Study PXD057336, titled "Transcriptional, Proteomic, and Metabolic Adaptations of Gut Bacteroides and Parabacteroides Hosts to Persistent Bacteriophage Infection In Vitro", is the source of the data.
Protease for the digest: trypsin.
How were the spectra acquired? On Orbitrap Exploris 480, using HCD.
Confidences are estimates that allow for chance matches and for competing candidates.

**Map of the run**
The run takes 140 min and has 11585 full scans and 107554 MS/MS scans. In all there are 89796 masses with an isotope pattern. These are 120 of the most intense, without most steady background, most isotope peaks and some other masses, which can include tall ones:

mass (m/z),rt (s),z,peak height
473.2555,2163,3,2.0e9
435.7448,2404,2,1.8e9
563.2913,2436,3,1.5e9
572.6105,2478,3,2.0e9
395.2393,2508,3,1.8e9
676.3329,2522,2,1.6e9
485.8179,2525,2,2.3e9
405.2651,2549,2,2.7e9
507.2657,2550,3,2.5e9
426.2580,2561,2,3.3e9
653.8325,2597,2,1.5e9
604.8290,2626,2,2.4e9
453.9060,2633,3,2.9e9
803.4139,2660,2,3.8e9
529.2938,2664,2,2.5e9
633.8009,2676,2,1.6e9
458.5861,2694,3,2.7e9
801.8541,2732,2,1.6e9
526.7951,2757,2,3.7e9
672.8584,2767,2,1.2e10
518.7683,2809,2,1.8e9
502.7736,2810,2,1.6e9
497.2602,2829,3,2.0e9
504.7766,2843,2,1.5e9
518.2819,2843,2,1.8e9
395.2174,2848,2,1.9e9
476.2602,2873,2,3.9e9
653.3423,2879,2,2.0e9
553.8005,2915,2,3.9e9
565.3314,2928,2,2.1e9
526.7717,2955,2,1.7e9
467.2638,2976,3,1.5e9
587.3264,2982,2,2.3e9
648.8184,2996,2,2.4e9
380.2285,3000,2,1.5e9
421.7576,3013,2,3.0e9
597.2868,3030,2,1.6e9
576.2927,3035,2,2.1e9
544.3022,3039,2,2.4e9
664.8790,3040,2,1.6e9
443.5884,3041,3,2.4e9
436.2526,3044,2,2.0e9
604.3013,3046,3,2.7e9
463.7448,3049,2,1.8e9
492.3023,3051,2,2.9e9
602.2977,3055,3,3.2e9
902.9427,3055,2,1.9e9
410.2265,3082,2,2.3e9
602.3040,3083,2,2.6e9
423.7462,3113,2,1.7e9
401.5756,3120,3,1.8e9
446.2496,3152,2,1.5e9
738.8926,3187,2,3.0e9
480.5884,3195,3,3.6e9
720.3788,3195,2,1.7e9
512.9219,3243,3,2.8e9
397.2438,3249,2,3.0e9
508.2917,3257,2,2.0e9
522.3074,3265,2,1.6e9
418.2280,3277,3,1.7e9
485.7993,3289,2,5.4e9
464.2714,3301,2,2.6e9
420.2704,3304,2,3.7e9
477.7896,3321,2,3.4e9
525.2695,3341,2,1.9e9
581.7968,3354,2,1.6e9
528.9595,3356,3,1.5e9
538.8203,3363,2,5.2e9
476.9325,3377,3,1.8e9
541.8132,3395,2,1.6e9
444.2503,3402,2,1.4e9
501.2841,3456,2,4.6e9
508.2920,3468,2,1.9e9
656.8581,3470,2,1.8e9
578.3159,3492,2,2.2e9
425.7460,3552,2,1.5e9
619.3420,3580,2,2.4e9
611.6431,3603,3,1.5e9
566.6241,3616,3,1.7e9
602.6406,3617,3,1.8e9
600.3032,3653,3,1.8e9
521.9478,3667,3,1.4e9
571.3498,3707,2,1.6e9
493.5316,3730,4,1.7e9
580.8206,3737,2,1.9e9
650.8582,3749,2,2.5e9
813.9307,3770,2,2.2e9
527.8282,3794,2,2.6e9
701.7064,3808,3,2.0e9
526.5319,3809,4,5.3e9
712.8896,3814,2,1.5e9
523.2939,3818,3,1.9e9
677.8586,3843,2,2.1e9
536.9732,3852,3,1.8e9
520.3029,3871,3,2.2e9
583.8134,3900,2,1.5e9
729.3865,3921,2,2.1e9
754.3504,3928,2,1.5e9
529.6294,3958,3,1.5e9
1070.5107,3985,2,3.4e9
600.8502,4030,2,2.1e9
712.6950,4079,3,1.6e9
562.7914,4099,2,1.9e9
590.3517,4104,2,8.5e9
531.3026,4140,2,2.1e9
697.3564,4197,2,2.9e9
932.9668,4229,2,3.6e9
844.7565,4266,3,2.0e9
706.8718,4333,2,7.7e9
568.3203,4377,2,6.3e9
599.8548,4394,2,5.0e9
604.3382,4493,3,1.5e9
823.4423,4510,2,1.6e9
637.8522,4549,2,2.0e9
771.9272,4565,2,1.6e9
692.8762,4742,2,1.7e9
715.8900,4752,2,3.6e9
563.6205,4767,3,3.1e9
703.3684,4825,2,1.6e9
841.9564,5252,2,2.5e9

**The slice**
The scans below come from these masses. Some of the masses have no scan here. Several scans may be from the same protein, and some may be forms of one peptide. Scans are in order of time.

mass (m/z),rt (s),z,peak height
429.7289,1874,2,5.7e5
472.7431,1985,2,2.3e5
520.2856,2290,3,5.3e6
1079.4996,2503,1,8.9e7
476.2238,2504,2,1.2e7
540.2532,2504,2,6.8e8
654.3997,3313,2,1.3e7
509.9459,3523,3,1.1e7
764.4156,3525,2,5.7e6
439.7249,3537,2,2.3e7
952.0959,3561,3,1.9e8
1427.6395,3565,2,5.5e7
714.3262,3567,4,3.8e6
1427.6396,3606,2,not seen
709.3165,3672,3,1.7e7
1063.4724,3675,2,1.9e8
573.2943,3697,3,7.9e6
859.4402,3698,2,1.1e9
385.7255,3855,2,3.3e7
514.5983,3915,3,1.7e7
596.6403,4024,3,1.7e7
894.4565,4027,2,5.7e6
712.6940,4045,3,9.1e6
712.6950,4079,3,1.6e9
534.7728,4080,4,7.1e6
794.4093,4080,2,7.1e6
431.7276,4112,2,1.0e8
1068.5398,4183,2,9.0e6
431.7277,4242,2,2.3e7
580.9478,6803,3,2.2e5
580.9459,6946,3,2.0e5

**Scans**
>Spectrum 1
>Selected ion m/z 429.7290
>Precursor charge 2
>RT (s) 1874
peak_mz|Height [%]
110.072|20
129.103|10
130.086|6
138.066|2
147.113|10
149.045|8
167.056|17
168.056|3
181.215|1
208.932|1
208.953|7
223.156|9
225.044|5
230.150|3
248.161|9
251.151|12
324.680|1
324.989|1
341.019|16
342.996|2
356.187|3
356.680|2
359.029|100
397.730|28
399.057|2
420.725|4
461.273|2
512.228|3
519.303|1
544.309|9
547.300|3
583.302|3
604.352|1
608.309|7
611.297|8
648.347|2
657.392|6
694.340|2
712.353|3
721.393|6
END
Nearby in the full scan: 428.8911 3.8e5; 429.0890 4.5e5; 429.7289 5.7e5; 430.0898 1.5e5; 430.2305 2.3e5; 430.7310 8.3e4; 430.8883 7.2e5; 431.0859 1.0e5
Candidate sequences:
- HLM(ox)GGVTK [near certain]
Assignments: imm(H) = 110.072, y1-H2O = 129.103, y1-NH3 = 130.086, y1 = 147.113, a2 = 223.156, y2-H2O = 230.150, y2 = 248.161, b2 = 251.151, b7++ = 356.680, prec-CH4SO++ = 397.730, prec-H2O++ = 420.725, y5 = 461.273, b5 = 512.228, y6-CH4SO = 544.309, b6-CH4SO = 547.300, a6 = 583.302, y6 = 608.309, b6 = 611.297, b7-CH4SO = 648.347, y7-CH4SO = 657.392, b7-H2O = 694.340, b7 = 712.353, y7 = 721.393

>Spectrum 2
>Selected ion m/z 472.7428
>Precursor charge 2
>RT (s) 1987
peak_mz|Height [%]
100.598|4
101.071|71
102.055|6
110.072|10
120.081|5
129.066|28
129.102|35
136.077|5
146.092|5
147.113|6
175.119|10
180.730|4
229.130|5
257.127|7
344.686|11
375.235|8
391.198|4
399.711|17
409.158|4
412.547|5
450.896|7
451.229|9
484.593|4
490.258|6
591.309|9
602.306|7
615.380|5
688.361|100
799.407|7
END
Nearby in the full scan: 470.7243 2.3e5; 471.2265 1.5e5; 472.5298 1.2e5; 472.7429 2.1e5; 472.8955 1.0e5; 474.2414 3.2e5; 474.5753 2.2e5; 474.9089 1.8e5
Candidate sequences:
- GAQPTDTVR [near certain]
Assignments: a2 = 101.071, b2 = 129.066, y1 = 175.119, a3 = 229.130, b3 = 257.127, y6++ = 344.686, y3 = 375.235, y7-H2O++ = 399.711, y4 = 490.258, y5 = 591.309, y6 = 688.361

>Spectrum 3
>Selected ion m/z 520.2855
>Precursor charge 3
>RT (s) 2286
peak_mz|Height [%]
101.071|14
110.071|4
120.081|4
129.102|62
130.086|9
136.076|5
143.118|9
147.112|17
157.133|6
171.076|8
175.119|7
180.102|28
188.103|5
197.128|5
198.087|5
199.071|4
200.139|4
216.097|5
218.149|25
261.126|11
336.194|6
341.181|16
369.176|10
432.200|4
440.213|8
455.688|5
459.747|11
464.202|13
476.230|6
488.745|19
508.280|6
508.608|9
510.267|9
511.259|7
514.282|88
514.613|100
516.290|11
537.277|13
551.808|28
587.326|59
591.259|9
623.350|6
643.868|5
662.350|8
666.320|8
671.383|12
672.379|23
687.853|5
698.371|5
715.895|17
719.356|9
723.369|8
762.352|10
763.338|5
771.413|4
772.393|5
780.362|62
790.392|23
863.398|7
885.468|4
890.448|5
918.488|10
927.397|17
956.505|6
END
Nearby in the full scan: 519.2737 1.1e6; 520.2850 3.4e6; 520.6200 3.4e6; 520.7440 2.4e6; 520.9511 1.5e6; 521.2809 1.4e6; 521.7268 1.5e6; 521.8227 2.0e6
Candidate sequences:
- QSGLAALKAKDEEAK [near certain]
Assignments: a1 = 101.071, y1-H2O = 129.102, y1-NH3 = 130.086, y1 = 147.112, a2 = 188.103, b2-H2O = 198.087, b2-NH3 = 199.071, y2-H2O = 200.139, b2 = 216.097, y2 = 218.149, b4-NH3 = 369.176, b5-NH3 = 440.213, y8++ = 459.747, y4 = 476.230, b6-H2O = 510.267, prec-H2O+++ = 514.282, prec-NH3+++ = 514.613, y9++ = 516.290, y10++ = 551.808, y11++ = 587.326, y5 = 591.259, b7-H2O = 623.350, y12++ = 643.868, b13-H2O++ = 662.350, y13++ = 672.379, y14++ = 715.895, y6 = 719.356, y7 = 790.392, y8 = 918.488
Probably co-isolated: IM(ox)NESQFR, 2+, precursor 520.74. Ions: y1 = 175.119, b2 = 261.126, y4 = 537.277, y5 = 666.320, y6 = 780.362, y7 = 927.397

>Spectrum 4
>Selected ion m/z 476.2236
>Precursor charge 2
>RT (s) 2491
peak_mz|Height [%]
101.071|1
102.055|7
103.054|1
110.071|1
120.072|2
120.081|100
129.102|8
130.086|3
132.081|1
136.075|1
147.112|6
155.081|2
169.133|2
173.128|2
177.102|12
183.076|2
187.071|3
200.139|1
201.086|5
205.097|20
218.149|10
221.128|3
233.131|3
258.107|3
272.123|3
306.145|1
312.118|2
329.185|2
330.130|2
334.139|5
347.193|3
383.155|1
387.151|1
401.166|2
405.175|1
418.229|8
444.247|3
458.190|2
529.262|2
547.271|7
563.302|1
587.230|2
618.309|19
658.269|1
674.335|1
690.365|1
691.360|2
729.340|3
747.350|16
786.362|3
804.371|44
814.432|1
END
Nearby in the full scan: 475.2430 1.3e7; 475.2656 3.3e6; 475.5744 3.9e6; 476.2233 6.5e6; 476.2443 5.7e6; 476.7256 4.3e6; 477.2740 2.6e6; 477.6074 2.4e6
Candidate sequences:
- FGEAEAEAK [near certain]
Assignments: imm(E) = 102.055, imm(F) = 120.081, y1-H2O = 129.102, y1-NH3 = 130.086, y1 = 147.112, a2 = 177.102, int EA-H2O = 183.076, int GE = 187.071, y2-H2O = 200.139, int EA = 201.086, b2 = 205.097, y2 = 218.149, int GEA = 258.107, int AEA = 272.123, a3 = 306.145, int EAE-H2O = 312.118, y3-H2O = 329.185, int EAE = 330.130, b3 = 334.139, y3 = 347.193, int GEAE = 387.151, int EAEA = 401.166, b4 = 405.175, y4 = 418.229, y5-H2O = 529.262, y5 = 547.271, y6 = 618.309, y7-H2O = 729.340, y7 = 747.350, y8-H2O = 786.362, y8 = 804.371

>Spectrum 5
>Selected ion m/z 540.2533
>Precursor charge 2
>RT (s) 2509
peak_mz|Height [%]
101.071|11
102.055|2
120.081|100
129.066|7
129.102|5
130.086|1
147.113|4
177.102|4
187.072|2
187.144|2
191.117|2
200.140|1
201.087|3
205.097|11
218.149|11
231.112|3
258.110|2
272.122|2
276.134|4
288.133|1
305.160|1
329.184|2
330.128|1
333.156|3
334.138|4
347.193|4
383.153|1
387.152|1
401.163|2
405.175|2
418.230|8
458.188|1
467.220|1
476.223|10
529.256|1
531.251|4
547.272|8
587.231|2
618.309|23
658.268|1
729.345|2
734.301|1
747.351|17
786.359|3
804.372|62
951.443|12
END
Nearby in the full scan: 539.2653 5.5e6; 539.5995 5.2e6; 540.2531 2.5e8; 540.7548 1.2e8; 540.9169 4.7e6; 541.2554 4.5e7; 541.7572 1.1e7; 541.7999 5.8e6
Compared with scan 4, this peptide measures about 128.06 Da heavier. The two peak together, so the shorter may have broken off the longer in the ion source. Recurring here: scan 4's y1, y2, y3, y4, y5, y6, y7 and y8. Moved by the same mass: scan 4's b2 to 333.156 (b4 here).
Candidate sequences:
- GAFGEAEAEAK [near certain]
Assignments: a2 = 101.071, imm(E) = 102.055, imm(F) = 120.081, b2 = 129.066, y1-H2O = 129.102, y1-NH3 = 130.086, y1 = 147.113, int FG-CO = 177.102, int GE = 187.072, y2-H2O = 200.140, int EA = 201.087, int FG = 205.097, y2 = 218.149, int GEA = 258.110, int AEA = 272.122, b3 = 276.134, a4 = 305.160, y3-H2O = 329.184, int EAE = 330.128, b4 = 333.156, int FGE = 334.138, y3 = 347.193, int GEAE = 387.152, int EAEA = 401.163, int AFGE = 405.175, y4 = 418.230, y9-H2O++ = 467.220, y9++ = 476.223, y5-H2O = 529.256, prec-H2O++ = 531.251, y5 = 547.272, y6 = 618.309, y7-H2O = 729.345, y7 = 747.351, y8-H2O = 786.359, y8 = 804.372, y9 = 951.443

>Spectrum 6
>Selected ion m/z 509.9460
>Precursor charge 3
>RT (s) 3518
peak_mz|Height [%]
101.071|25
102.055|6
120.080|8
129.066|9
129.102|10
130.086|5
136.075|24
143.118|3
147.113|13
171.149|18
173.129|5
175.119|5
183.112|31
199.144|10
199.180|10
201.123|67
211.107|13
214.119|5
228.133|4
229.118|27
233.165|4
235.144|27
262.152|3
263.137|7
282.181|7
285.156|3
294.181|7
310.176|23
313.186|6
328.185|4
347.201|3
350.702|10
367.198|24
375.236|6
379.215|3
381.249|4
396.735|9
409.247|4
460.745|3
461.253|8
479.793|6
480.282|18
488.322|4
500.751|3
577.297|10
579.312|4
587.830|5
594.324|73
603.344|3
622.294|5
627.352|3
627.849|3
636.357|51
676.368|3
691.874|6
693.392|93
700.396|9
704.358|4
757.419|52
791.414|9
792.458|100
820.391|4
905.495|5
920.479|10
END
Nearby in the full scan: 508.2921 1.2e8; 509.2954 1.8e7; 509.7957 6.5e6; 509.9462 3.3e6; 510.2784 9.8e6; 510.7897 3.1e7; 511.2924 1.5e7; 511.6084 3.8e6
Against scan 2, this peptide measures about 583.35 Da heavier. The peaks in common include scan 2's b2 and y1. Moved by the same mass, divided by the ion's charge: scan 2's y6++ to 636.357 (y11++ here).
Candidate sequences:
- GAQPTDTVRNILSR [near certain]
Assignments: a2 = 101.071, b2 = 129.066, y1 = 175.119, y2 = 262.152, y3 = 375.236, y8++ = 479.793, y4 = 488.322, b11++ = 577.297, y10-NH3++ = 579.312, y10++ = 587.830, y11-H2O++ = 627.352, y11-NH3++ = 627.849, y11++ = 636.357, y12-NH3++ = 691.874, y12++ = 700.396
Probably co-isolated: EVVVNIGYK, 2+, precursor 510.79. Ions: y1 = 147.113, b2 = 229.118, y2 = 310.176, b3 = 328.185, y3 = 367.198, y4 = 480.282, y5 = 594.324, y6 = 693.392, y7 = 792.458

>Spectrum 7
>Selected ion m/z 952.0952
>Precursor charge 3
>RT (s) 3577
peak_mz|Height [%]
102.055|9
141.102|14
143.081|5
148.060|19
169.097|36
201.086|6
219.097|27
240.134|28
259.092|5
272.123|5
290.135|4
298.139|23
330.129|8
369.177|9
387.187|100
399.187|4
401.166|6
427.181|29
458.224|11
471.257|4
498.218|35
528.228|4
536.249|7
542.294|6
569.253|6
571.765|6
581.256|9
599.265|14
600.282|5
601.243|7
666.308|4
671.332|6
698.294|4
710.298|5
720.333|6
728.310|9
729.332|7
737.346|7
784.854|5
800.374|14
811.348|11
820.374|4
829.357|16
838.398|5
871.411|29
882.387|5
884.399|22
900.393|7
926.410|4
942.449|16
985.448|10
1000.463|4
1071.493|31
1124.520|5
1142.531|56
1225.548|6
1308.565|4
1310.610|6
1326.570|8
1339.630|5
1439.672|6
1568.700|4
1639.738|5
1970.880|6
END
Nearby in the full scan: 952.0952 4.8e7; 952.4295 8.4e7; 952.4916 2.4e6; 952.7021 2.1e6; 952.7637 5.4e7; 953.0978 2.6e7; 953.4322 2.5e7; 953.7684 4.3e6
Candidate sequences:
- AAEEAEKAAAEAPAEEATETPAEEAPAAE [near certain]
Assignments: imm(E) = 102.055, int AP-CO = 141.102, b2 = 143.081, y1 = 148.060, int AP = 169.097, y2-H2O = 201.086, y2 = 219.097, int APA = 240.134, int EE = 259.092, b3 = 272.123, y3 = 290.135, int EAP = 298.139, int AEE = 330.129, y4-H2O = 369.177, y4 = 387.187, int ETPA = 399.187, b4 = 401.166, int PAEE = 427.181, y5 = 458.224, int PAEEA = 498.218, b11++ = 536.249, y6-H2O = 569.253, b12++ = 571.765, int PAEEAT = 599.265, b6 = 601.243, y7-H2O = 698.294, b15++ = 720.333, b7 = 729.332, b16++ = 784.854, b8 = 800.374, b17++ = 820.374, b9 = 871.411, y9 = 884.399, b19-H2O++ = 926.410, b10 = 942.449, y10 = 985.448, b11 = 1071.493, b12-H2O = 1124.520, b12 = 1142.531, b25-H2O++ = 1225.548, b14 = 1310.610, b15 = 1439.672, b16 = 1568.700, b17 = 1639.738, b20 = 1970.880

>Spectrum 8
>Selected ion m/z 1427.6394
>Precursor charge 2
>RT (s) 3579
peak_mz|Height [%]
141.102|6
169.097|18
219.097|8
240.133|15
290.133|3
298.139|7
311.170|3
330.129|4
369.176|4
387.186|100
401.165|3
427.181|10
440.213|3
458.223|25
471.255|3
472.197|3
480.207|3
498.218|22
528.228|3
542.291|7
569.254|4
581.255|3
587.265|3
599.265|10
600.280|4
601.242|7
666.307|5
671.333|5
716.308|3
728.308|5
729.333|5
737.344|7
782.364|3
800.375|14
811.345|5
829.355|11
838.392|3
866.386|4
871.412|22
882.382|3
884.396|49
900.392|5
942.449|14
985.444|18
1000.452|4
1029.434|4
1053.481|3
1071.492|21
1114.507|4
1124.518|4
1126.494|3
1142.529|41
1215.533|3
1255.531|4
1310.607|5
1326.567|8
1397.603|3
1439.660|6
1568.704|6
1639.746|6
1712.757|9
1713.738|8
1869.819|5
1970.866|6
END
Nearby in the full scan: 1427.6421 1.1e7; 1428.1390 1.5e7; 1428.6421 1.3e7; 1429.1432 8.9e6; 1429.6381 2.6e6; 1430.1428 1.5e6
The same neutral mass as scan 7, in a different charge state and at about the same time. Shared peaks include that scan's b17, b20, y2, y3, y4, y5, y9 and y10.
Candidate sequences:
- AAEEAEKAAAEAPAEEATETPAEEAPAAE [near certain]
Assignments: int AP-CO = 141.102, int AP = 169.097, y2 = 219.097, int APA = 240.133, y3 = 290.133, int EAP = 298.139, int APAA = 311.170, int AEE = 330.129, y4-H2O = 369.176, y4 = 387.186, b4 = 401.165, int PAEE = 427.181, y5-H2O = 440.213, y5 = 458.223, b5 = 472.197, int PAEEA = 498.218, y6-H2O = 569.254, y6 = 587.265, int PAEEAT = 599.265, b6 = 601.242, y7 = 716.308, b7 = 729.333, b8-H2O = 782.364, b8 = 800.375, y9-H2O = 866.386, b9 = 871.412, y9 = 884.396, b10 = 942.449, y10 = 985.444, b11-H2O = 1053.481, b11 = 1071.492, b12-H2O = 1124.518, b12 = 1142.529, y12 = 1215.533, b14 = 1310.607, y14-H2O = 1397.603, b15 = 1439.660, b16 = 1568.704, b17 = 1639.746, y17 = 1712.757, b19 = 1869.819, b20 = 1970.866

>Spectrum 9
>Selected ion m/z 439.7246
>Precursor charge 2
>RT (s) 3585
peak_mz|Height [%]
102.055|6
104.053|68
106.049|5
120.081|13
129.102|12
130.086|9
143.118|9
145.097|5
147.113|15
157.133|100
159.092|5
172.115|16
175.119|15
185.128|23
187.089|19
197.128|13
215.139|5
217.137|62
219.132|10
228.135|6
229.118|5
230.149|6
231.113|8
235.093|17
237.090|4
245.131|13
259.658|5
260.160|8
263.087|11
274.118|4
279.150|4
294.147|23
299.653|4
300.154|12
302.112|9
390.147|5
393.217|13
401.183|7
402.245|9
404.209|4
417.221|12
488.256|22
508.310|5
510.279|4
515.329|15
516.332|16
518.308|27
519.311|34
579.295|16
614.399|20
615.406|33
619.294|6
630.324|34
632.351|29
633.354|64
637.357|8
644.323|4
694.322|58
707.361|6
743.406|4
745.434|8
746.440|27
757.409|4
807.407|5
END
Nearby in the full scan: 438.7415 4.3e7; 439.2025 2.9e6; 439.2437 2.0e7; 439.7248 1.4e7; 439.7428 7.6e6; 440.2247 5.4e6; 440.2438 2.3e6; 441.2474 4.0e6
Candidate sequences:
- ALDWVM(ox)K [near certain]
Assignments: imm(M) = 104.053, y1-H2O = 129.102, y1-NH3 = 130.086, y1 = 147.113, a2 = 157.133, imm(W) = 159.092, b2 = 185.128, y2-CH4SO = 230.149, y2 = 294.147, b3 = 300.154, y3 = 393.217, int DWV = 401.183, y6++ = 404.209, y4 = 579.295, y5-CH4SO = 630.324, y5 = 694.322, y6-CH4SO = 743.406, y6 = 807.407

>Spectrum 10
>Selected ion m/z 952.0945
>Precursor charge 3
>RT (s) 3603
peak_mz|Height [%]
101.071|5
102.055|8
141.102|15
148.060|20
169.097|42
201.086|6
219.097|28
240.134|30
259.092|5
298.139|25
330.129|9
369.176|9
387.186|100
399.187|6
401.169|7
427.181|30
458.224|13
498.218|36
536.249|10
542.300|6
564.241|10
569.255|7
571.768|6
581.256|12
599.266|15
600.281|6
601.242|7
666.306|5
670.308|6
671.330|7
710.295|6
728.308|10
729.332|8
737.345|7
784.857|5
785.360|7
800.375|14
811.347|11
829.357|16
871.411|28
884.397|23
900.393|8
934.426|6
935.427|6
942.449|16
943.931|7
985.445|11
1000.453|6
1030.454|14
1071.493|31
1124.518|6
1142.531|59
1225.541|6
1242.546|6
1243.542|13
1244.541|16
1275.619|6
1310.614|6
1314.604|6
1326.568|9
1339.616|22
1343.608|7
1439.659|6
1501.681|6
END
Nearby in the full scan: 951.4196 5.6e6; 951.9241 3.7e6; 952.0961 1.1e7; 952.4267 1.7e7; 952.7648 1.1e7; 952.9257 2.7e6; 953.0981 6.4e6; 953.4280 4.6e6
The same precursor as scan 7 and at about the same time. Shared peaks include that scan's b15, b16++, y1, y2, y4, y5, y9 and y10.
Candidate sequences:
- AAEEAEKAAAEAPAEEATETPAEEAPAAE [near certain]
Assignments: imm(E) = 102.055, int AP-CO = 141.102, y1 = 148.060, int AP = 169.097, y2-H2O = 201.086, y2 = 219.097, int APA = 240.134, int EE = 259.092, int EAP = 298.139, int AEE = 330.129, y4-H2O = 369.176, y4 = 387.186, int ETPA = 399.187, b4 = 401.169, int PAEE = 427.181, y5 = 458.224, int PAEEA = 498.218, b11++ = 536.249, y6-H2O = 569.255, b12++ = 571.768, int PAEEAT = 599.266, b6 = 601.242, b7 = 729.332, b16++ = 784.857, b16++ iso1 = 785.360, b8 = 800.375, b9 = 871.411, y9 = 884.397, b19++ = 935.427, b10 = 942.449, y10 = 985.445, b11 = 1071.493, b12-H2O = 1124.518, b12 = 1142.531, b25-H2O++ = 1225.541, b14 = 1310.614, b15 = 1439.659

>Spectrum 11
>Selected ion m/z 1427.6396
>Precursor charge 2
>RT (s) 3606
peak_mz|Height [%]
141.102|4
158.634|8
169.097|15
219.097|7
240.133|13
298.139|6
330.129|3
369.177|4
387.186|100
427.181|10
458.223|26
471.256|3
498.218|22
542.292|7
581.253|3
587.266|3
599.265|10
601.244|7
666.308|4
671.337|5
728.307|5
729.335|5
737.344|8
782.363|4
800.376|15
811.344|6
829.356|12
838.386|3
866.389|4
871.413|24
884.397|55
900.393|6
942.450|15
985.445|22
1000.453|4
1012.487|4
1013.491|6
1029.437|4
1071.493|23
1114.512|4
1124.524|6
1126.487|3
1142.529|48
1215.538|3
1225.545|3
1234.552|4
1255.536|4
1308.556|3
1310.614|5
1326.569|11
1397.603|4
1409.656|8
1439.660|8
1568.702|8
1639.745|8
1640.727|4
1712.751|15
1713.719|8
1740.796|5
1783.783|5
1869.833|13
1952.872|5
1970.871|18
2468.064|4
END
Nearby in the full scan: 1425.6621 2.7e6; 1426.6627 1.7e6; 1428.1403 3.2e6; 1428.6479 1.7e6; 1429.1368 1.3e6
Same precursor as scan 8 and at about the same time. Recurring here: scan 8's y2, y4, y5, y6, y9, y10, y12 and y17.
Candidate sequences:
- AAEEAEKAAAEAPAEEATETPAEEAPAAE [near certain]
Assignments: int AP-CO = 141.102, int AP = 169.097, y2 = 219.097, int APA = 240.133, int EAP = 298.139, int AEE = 330.129, y4-H2O = 369.177, y4 = 387.186, int PAEE = 427.181, y5 = 458.223, int PAEEA = 498.218, y6 = 587.266, int PAEEAT = 599.265, b6 = 601.244, b7 = 729.335, b8-H2O = 782.363, b8 = 800.376, y9-H2O = 866.389, b9 = 871.413, y9 = 884.397, b10 = 942.450, y10 = 985.445, b11 = 1071.493, b12-H2O = 1124.524, b12 = 1142.529, y12 = 1215.538, b25-H2O++ = 1225.545, b25++ = 1234.552, b14 = 1310.614, y14-H2O = 1397.603, b15 = 1439.660, b16 = 1568.702, b17 = 1639.745, y17 = 1712.751, b18 = 1740.796, y18 = 1783.783, b19 = 1869.833, b20-H2O = 1952.872, b20 = 1970.871

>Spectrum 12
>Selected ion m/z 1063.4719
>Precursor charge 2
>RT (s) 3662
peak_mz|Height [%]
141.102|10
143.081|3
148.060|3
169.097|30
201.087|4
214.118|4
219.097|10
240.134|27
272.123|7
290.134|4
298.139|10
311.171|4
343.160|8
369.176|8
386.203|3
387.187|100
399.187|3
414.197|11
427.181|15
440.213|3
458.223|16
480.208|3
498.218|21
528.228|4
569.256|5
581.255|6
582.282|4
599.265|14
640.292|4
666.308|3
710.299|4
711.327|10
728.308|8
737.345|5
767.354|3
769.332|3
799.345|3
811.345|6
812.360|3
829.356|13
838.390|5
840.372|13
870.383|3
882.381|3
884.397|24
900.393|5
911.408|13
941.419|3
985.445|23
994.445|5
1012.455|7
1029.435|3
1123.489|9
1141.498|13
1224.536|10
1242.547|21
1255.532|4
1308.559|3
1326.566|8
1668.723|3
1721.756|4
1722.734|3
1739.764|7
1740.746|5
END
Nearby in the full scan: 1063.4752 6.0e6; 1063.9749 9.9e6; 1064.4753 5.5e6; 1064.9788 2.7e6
Compared with scan 10, the neutral mass is about 728.33 Da lighter. Shared peaks include scan 10's y1, y2, y4, y5, y9 and y10. Moved by the same mass: scan 10's b9 to 143.081 (b2 here), b10 to 214.118 (b3 here), b11 to 343.160 (b4 here), b12 to 414.197 (b5 here), b14 to 582.282 (b7 here).
Candidate sequences:
- AAAEAPAEEATETPAEEAPAAE [near certain]
Assignments: int AP-CO = 141.102, b2 = 143.081, y1 = 148.060, int AP = 169.097, y2-H2O = 201.087, b3 = 214.118, y2 = 219.097, int APA = 240.134, y3-H2O = 272.123, y3 = 290.134, int EAP = 298.139, int APAA = 311.171, b4 = 343.160, y4-H2O = 369.176, a5 = 386.203, y4 = 387.187, int ETPA = 399.187, b5 = 414.197, int PAEE = 427.181, y5-H2O = 440.213, y5 = 458.223, int PAEEA = 498.218, y6-H2O = 569.256, b7 = 582.282, int PAEEAT = 599.265, b8 = 711.327, y8-H2O = 769.332, b9 = 840.372, y9 = 884.397, b10 = 911.408, y10 = 985.445, b11-H2O = 994.445, b11 = 1012.455, b12-H2O = 1123.489, b12 = 1141.498, b13-H2O = 1224.536, b13 = 1242.547, b17 = 1668.723, b18-H2O = 1721.756, b18 = 1739.764

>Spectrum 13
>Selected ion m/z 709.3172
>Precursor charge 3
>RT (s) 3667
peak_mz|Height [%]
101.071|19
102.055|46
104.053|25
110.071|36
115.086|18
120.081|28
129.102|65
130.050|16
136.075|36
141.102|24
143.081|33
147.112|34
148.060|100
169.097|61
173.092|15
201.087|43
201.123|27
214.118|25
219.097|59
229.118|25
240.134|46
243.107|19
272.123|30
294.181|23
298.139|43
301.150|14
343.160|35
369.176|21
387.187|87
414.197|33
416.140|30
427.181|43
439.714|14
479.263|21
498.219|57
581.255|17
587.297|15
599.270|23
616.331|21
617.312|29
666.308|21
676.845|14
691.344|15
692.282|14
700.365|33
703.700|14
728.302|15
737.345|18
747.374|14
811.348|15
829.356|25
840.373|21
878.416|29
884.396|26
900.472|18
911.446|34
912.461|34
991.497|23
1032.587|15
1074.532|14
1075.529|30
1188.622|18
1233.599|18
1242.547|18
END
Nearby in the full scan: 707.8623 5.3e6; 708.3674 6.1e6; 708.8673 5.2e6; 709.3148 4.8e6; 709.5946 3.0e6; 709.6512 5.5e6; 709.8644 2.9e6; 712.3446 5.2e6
Same neutral mass as scan 12, in a different charge state and at about the same time. Recurring here: scan 12's b4, b5, b9, b13, y1, y2, y4 and y9.
Candidate sequences:
- AAAEAPAEEATETPAEEAPAAE [very likely]
Assignments: imm(E) = 102.055, a2 = 115.086, y1-H2O = 130.050, b2 = 143.081, y1 = 148.060, y2-H2O = 201.087, b3 = 214.118, y2 = 219.097, int APA = 240.134, y3-H2O = 272.123, int EAP = 298.139, b4 = 343.160, y4-H2O = 369.176, y4 = 387.187, b5 = 414.197, int PAEE = 427.181, int PAEEA = 498.219, int PAEEAT = 599.270, b9 = 840.373, y9 = 884.396, b13 = 1242.547

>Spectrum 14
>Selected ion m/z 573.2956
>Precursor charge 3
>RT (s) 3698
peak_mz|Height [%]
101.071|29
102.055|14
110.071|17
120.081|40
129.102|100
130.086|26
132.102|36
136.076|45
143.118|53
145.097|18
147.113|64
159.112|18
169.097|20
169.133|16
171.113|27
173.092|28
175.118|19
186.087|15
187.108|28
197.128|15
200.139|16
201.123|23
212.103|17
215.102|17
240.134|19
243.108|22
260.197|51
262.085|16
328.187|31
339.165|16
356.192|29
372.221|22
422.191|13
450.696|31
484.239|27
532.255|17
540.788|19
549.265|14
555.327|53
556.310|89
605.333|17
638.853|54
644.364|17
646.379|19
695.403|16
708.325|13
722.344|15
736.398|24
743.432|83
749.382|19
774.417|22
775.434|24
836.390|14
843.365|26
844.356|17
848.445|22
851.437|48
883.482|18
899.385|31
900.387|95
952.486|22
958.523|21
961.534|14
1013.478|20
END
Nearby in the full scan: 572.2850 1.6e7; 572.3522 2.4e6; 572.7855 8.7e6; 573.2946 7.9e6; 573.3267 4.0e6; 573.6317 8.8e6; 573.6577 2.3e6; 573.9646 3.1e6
Candidate sequences:
- IGTYNPNTNPATVDLK [very likely]
Assignments: y1-H2O = 129.102, y1-NH3 = 130.086, imm(Y) = 136.076, a2 = 143.118, y1 = 147.113, b2 = 171.113, y2 = 260.197, int VDL = 328.187, y7++ = 372.221, int PATVD = 484.239, b5 = 549.265, y6 = 646.379, y7 = 743.432, y9 = 958.523

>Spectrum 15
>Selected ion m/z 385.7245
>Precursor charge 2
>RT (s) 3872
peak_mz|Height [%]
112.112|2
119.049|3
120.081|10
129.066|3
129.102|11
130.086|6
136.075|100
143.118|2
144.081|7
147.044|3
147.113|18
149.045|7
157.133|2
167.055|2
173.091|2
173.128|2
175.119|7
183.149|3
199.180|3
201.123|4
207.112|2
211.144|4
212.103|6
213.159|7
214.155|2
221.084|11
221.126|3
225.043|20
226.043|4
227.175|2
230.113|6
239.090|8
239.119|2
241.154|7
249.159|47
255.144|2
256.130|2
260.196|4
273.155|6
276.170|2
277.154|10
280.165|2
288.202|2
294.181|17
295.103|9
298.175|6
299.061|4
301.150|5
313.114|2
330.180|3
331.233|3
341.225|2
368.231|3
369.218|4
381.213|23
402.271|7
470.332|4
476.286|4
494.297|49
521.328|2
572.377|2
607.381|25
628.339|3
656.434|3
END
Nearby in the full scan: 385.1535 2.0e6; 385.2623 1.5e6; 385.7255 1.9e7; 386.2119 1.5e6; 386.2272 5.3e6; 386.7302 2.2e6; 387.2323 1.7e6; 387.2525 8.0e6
Candidate sequences:
- (pyro)-QSGLAALK [very likely]
Assignments: y1-H2O = 129.102, y1-NH3 = 130.086, y1 = 147.113, y2 = 260.196, y3 = 331.233, y4 = 402.271, y6 = 572.377

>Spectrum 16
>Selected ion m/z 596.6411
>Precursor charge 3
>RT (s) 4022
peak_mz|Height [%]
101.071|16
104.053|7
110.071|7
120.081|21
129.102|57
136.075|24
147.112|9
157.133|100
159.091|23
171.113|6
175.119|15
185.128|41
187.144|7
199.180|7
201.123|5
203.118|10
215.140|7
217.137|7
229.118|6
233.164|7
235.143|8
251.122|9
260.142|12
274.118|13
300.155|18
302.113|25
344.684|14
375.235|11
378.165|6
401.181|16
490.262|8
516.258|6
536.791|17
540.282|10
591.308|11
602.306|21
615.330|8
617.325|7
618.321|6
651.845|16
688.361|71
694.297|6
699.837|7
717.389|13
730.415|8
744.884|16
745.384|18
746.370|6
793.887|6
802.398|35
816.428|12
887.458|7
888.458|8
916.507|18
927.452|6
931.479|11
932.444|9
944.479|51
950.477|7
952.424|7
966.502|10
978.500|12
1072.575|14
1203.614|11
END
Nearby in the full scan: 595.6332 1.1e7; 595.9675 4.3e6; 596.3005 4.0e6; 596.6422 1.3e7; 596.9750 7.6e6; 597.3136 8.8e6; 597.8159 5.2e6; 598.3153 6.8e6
Compared with scan 2, the neutral mass is about 843.43 Da heavier. Shared peaks include that scan's y1, y3, y4, y5, y6 and y6++.
Candidate sequences:
- ALDWVMKGAQPTDTVR [near certain]
Assignments: imm(Q) = 101.071, imm(M) = 104.053, a2 = 157.133, imm(W) = 159.091, y1 = 175.119, b2 = 185.128, int TV = 201.123, int LD = 229.118, int MK = 260.142, int DW-CO = 274.118, b3 = 300.155, int DW = 302.113, y6++ = 344.684, y3 = 375.235, int DWV = 401.181, y4 = 490.262, y10++ = 536.791, y5 = 591.308, y11++ = 602.306, y12++ = 651.845, y6 = 688.361, y13++ = 744.884, y13++ iso1 = 745.384, y14-NH3++ = 793.887, y14++ = 802.398, y7 = 816.428, y8 = 887.458, y9-NH3 = 927.452, y9 = 944.479, y10 = 1072.575, y11 = 1203.614

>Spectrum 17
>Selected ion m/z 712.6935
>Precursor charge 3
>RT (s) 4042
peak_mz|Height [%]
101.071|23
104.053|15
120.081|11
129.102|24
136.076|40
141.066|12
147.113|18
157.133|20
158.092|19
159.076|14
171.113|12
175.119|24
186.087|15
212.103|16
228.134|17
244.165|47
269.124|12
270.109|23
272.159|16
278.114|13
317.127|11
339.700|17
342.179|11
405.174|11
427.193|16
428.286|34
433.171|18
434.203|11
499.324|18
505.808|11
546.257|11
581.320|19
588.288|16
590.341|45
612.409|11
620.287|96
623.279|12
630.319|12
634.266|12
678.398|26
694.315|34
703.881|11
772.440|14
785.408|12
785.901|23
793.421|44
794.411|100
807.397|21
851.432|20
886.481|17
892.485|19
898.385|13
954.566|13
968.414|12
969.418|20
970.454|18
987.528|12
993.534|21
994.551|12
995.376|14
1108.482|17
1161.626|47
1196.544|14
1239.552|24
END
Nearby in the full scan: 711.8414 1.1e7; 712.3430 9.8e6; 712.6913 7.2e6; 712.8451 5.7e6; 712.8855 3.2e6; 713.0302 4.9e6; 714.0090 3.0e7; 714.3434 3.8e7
Against scan 14, the neutral mass is about 418.19 Da heavier. Shared peaks include scan 14's b2. Moved by the same mass, divided by the ion's charge: that scan's y2 to 678.398 (y5 here), y7 to 1161.626 (y10 here), y7++ to 581.320 (y10++ here).
Candidate sequences:
- IGTYNPNTNPATVDLKFDR [near certain]
Assignments: imm(F) = 120.081, imm(Y) = 136.076, y1-NH3 = 158.092, b2 = 171.113, y1 = 175.119, a3 = 244.165, b3 = 272.159, y5++ = 339.700, int NPNT = 427.193, y10++ = 581.320, y5 = 678.398, y14-H2O++ = 785.408, y14-NH3++ = 785.901, y6 = 793.421, y14++ = 794.411, y15++ = 851.432, y7 = 892.485, y8 = 993.534, y10 = 1161.626

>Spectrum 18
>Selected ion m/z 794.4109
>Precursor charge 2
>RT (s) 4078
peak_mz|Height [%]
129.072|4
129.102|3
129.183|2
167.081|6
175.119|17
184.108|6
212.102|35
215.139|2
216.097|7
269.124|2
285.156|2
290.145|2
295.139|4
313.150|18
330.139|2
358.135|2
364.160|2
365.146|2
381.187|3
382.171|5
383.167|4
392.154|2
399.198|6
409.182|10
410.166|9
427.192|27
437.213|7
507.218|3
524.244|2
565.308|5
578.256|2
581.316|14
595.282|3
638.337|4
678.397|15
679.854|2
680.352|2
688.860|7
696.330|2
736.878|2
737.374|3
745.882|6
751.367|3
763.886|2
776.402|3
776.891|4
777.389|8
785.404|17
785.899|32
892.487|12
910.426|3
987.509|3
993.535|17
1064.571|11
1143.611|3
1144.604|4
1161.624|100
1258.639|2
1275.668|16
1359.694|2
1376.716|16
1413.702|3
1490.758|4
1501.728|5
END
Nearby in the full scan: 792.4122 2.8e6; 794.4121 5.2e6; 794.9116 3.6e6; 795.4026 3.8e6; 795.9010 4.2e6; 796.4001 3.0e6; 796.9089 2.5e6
Relative to scan 17, the neutral mass is about 548.25 Da lighter. Shared peaks include that scan's y1, y5, y7, y8, y10 and y10++.
Candidate sequences:
- PNTNPATVDLKFDR [near certain]
Assignments: y1 = 175.119, a2 = 184.108, b2 = 212.102, int NT = 216.097, a3 = 285.156, y2 = 290.145, b3-H2O = 295.139, b3 = 313.150, int NTN = 330.139, a4 = 399.198, b4-H2O = 409.182, b4-NH3 = 410.166, b4 = 427.192, y3 = 437.213, b5-NH3 = 507.218, b5 = 524.244, y4 = 565.308, b6-NH3 = 578.256, y10++ = 581.316, b6 = 595.282, y11++ = 638.337, y5 = 678.397, y12-H2O++ = 679.854, y12-NH3++ = 680.352, y12++ = 688.860, b7 = 696.330, y13-H2O++ = 736.878, y13-NH3++ = 737.374, y13++ = 745.882, b8-H2O = 777.389, prec-H2O++ = 785.404, prec-NH3++ = 785.899, y7 = 892.487, b9 = 910.426, y8 = 993.535, y9 = 1064.571, y10-H2O = 1143.611, y10-NH3 = 1144.604, y10 = 1161.624, y11-NH3 = 1258.639, y11 = 1275.668, y12-NH3 = 1359.694, y12 = 1376.716, b13 = 1413.702, y13 = 1490.758

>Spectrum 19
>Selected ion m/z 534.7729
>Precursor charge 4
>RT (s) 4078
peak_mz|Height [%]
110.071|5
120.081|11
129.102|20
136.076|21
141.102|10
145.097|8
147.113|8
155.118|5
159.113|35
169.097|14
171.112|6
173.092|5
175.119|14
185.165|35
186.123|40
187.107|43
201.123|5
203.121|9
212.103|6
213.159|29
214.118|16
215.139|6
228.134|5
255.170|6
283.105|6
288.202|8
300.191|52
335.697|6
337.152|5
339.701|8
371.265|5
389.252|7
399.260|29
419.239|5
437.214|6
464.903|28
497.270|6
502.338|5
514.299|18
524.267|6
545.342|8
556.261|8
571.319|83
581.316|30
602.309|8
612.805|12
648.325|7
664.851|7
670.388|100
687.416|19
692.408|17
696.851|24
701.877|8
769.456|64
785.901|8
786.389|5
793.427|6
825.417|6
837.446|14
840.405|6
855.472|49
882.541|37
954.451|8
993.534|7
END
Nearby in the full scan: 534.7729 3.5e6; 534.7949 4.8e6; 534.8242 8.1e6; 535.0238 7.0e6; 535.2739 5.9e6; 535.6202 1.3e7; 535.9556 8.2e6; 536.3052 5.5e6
The same neutral mass as scan 17, in a different charge state. Shared peaks include scan 17's b2, y1, y5++, y6, y8 and y10++.
Candidate sequences:
- IGTYNPNTNPATVDLKFDR [very likely]
Assignments: imm(F) = 120.081, imm(Y) = 136.076, b2 = 171.112, y1 = 175.119, y5++ = 339.701, y3 = 437.214, y8++ = 497.270, y10++ = 581.316, y14-NH3++ = 785.901, y6 = 793.427, y8 = 993.534
Probably co-isolated: SVIVVGPELR, 2+, precursor 534.82. Ions: b2 = 187.107, y2 = 288.202, b3 = 300.191, b4 = 399.260, y4 = 514.299, y5 = 571.319, y6 = 670.388, y7 = 769.456, y8 = 882.541

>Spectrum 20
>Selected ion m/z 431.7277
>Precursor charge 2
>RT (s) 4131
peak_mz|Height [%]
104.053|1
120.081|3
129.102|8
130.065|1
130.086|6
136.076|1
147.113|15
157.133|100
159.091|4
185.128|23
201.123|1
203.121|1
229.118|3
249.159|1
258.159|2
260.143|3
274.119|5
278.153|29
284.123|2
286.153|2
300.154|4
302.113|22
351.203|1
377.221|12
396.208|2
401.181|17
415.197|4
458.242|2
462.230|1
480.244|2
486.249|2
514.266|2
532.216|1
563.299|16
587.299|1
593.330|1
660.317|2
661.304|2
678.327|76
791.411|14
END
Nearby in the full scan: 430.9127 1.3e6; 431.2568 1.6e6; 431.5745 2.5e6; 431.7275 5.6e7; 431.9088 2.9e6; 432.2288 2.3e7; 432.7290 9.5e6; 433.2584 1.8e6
Compared with scan 9, this peptide measures about 15.99 Da lighter. The peaks in common include that scan's b2, b3 and y1. Shifted by that mass: scan 9's y2 to 278.153, y3 to 377.221, y4 to 563.299, y5 to 678.327, y6 to 791.411.
Candidate sequences:
- ALDWVMK [near certain]
Assignments: imm(M) = 104.053, y1-H2O = 129.102, y1-NH3 = 130.086, y1 = 147.113, a2 = 157.133, imm(W) = 159.091, b2 = 185.128, int LD-CO = 201.123, int LD = 229.118, int WV-CO = 258.159, y2-H2O = 260.143, int DW-CO = 274.119, y2 = 278.153, int WV = 286.153, b3 = 300.154, int DW = 302.113, y3 = 377.221, y6++ = 396.208, int DWV = 401.181, int LDW = 415.197, int LDWV = 514.266, y4 = 563.299, y5-H2O = 660.317, y5-NH3 = 661.304, y5 = 678.327, y6 = 791.411
Probably co-isolated: TLKEDILEGFK, 3+, precursor 431.57. Ions: y3 = 351.203, y4 = 480.244, b5 = 587.299, y5 = 593.330

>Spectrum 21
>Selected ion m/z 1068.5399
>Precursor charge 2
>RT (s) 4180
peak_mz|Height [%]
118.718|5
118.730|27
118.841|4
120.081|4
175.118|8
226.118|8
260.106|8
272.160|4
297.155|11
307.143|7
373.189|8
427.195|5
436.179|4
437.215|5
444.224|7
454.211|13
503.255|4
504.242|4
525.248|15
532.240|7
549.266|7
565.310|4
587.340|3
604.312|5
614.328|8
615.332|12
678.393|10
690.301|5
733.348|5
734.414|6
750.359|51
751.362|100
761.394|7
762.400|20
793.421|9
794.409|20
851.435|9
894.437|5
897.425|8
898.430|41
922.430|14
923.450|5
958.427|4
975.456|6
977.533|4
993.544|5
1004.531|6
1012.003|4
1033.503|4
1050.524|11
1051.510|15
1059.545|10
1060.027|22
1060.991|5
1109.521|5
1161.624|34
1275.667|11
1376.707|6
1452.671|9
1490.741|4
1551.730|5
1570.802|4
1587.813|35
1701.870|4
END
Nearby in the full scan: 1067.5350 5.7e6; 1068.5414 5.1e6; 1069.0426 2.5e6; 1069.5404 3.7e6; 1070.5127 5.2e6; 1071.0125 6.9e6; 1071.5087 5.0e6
Same neutral mass as scan 19, at another charge, but 2 min later. Recurring here: that scan's y1, y3, y6 and y8.
Candidate sequences:
- IGTYNPNTNPATVDLKFDR [near certain]
Assignments: imm(F) = 120.081, y1 = 175.118, b3 = 272.160, int NPNT = 427.195, y3 = 437.215, b5-NH3 = 532.240, b5 = 549.266, y4 = 565.310, y5 = 678.393, y6 = 793.421, y14++ = 794.409, y15++ = 851.435, b9-NH3 = 958.427, b9 = 975.456, y8 = 993.544, y18++ = 1012.003, prec-H2O++ = 1059.545, prec-NH3++ = 1060.027, y10 = 1161.624, y11 = 1275.667, y12 = 1376.707, y14-NH3 = 1570.802, y14 = 1587.813, y15 = 1701.870

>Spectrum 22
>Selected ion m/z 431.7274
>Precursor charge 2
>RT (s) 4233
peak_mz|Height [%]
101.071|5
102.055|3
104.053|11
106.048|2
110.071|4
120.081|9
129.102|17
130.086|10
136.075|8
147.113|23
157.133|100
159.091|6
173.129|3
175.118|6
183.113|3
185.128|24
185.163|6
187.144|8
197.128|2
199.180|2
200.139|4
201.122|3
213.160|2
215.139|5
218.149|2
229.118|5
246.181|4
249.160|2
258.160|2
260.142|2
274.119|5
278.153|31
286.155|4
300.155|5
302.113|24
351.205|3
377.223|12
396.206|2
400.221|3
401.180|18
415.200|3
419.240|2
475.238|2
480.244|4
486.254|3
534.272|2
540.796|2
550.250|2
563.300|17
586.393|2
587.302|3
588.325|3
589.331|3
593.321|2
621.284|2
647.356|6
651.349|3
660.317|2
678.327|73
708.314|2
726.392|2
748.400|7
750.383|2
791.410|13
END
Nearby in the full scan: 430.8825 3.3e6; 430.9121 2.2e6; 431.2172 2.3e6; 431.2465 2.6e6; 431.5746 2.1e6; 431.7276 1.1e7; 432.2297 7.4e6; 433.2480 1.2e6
The same precursor as scan 20, but 2 min later. Shared peaks include that scan's b3, y1, y2, y3, y4, y5, y6 and y6++.
Candidate sequences:
- ALDWVMK [near certain]
Assignments: imm(M) = 104.053, y1-H2O = 129.102, y1-NH3 = 130.086, y1 = 147.113, a2 = 157.133, imm(W) = 159.091, b2 = 185.128, int LD-CO = 201.122, int LD = 229.118, int WV-CO = 258.160, y2-H2O = 260.142, int DW-CO = 274.119, y2 = 278.153, int WV = 286.155, b3 = 300.155, int DW = 302.113, y3 = 377.223, y6++ = 396.206, int DWV = 401.180, int LDW = 415.200, y4 = 563.300, y5-H2O = 660.317, y5 = 678.327, y6 = 791.410

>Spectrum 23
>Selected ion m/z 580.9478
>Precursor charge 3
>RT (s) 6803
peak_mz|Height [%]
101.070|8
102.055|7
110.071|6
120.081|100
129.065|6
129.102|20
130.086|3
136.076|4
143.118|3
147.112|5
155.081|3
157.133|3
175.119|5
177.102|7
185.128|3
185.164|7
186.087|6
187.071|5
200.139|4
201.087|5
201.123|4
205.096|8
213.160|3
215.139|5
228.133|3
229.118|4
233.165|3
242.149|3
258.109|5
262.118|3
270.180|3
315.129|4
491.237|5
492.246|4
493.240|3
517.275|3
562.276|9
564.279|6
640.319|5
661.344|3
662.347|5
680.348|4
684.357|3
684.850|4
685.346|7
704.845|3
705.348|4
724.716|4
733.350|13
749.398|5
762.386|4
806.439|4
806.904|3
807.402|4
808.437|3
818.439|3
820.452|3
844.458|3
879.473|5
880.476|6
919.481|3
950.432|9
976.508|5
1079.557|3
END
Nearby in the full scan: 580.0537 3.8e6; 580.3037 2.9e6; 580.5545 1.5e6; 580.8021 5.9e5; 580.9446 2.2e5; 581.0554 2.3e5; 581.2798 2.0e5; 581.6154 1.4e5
Relative to scan 5, this peptide measures about 661.33 Da heavier. The peaks in common include that scan's b2 and y1. Moved by the same mass: scan 5's y2 to 879.473 (y7 here), y4 to 1079.557 (y9 here).
Candidate sequences:
- GAFGEAEAEAKFEAWK [near certain]
Assignments: a2 = 101.070, imm(E) = 102.055, imm(F) = 120.081, b2 = 129.065, y1-H2O = 129.102, y1-NH3 = 130.086, y1 = 147.112, int GEA = 258.109, y11++ = 640.319, y5 = 680.348, y12++ = 704.845, y12++ iso1 = 705.348, y13++ = 733.350, y6 = 808.437, y7 = 879.473, y9 = 1079.557
Probably co-isolated: FGGAEVFIKPASHGTGVVAGGAMR, 4+, precursor 579.80. Ions: y1 = 175.119, b2 = 205.096, b3 = 262.118, y5 = 491.237, y6 = 562.276, y7 = 661.344

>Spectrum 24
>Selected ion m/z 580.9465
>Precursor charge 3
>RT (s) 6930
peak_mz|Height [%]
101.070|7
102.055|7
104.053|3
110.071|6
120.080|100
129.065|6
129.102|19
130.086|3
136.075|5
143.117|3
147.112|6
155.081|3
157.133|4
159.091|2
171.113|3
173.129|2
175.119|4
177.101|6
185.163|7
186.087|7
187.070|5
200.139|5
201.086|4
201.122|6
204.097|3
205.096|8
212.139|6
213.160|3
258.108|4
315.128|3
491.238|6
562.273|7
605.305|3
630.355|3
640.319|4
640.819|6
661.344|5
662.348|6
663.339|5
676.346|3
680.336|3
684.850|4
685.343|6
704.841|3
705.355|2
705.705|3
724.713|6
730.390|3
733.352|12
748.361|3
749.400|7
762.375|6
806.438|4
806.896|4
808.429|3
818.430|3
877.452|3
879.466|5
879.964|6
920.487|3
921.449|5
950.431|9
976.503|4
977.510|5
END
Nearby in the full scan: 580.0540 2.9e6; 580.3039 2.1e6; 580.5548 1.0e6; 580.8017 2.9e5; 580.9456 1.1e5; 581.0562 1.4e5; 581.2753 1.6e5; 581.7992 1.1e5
The same precursor as scan 23, but 2 min later. Shared peaks include scan 23's b2, y1, y5, y6, y7, y11++, y12++ and y13++.
Candidate sequences:
- GAFGEAEAEAKFEAWK [near certain]
Assignments: a2 = 101.070, imm(E) = 102.055, imm(F) = 120.080, b2 = 129.065, y1-H2O = 129.102, y1-NH3 = 130.086, y1 = 147.112, imm(W) = 159.091, int GEA = 258.108, y11++ = 640.319, y11++ iso1 = 640.819, y5 = 680.336, y12++ = 704.841, y13++ = 733.352, y14++ = 806.896, y6 = 808.429, y7 = 879.466

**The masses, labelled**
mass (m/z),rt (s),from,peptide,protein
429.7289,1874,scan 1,HLM(ox)GGVTK,rpsP
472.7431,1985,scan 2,GAQPTDTVR,rpsP
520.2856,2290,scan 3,QSGLAALKAKDEEAK,rpsP
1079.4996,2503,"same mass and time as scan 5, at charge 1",GAFGEAEAEAK,rpsP
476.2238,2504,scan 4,FGEAEAEAK,rpsP
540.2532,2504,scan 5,GAFGEAEAEAK,rpsP
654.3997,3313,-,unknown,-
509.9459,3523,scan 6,GAQPTDTVRNILSR,rpsP
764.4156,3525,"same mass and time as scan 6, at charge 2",GAQPTDTVRNILSR,rpsP
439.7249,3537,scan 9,ALDWVM(ox)K,rpsP
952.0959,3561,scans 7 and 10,AAEEAEKAAAEAPAEEATETPAEEAPAAE,rpsP
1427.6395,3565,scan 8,AAEEAEKAAAEAPAEEATETPAEEAPAAE,rpsP
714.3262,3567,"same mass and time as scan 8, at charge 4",AAEEAEKAAAEAPAEEATETPAEEAPAAE,rpsP
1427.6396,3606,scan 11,AAEEAEKAAAEAPAEEATETPAEEAPAAE,rpsP
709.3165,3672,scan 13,AAAEAPAEEATETPAEEAPAAE,rpsP
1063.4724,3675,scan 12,AAAEAPAEEATETPAEEAPAAE,rpsP
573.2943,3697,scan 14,IGTYNPNTNPATVDLK,rpsP
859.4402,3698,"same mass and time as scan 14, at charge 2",IGTYNPNTNPATVDLK,rpsP
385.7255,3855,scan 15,(pyro)-QSGLAALK,rpsP
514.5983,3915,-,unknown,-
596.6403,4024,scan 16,ALDWVMKGAQPTDTVR,rpsP
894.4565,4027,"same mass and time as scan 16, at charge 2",ALDWVMKGAQPTDTVR,rpsP
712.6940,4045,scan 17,IGTYNPNTNPATVDLKFDR,rpsP
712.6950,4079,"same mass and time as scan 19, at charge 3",IGTYNPNTNPATVDLKFDR,rpsP
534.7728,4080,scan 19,IGTYNPNTNPATVDLKFDR,rpsP
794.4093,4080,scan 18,PNTNPATVDLKFDR,rpsP
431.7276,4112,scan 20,ALDWVMK,rpsP
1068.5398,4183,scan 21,IGTYNPNTNPATVDLKFDR,rpsP
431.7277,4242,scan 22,ALDWVMK,rpsP
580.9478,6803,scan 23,GAFGEAEAEAKFEAWK,rpsP
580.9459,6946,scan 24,GAFGEAEAEAKFEAWK,rpsP

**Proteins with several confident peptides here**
- Scans 1, 2, 3, 4, 5, 6, 7, 8, 9, 10, 11, 12, 13, 14, 15, 16, 17, 18, 19, 20, 21, 22, 23 and 24: 15 peptides of Small ribosomal subunit protein bS16 (rpsP, A0AB37MEI3, Bacteroides intestinalis). These scans cover residues 37-76, 84-107, 111-125 and 152-180 of its 184 residues.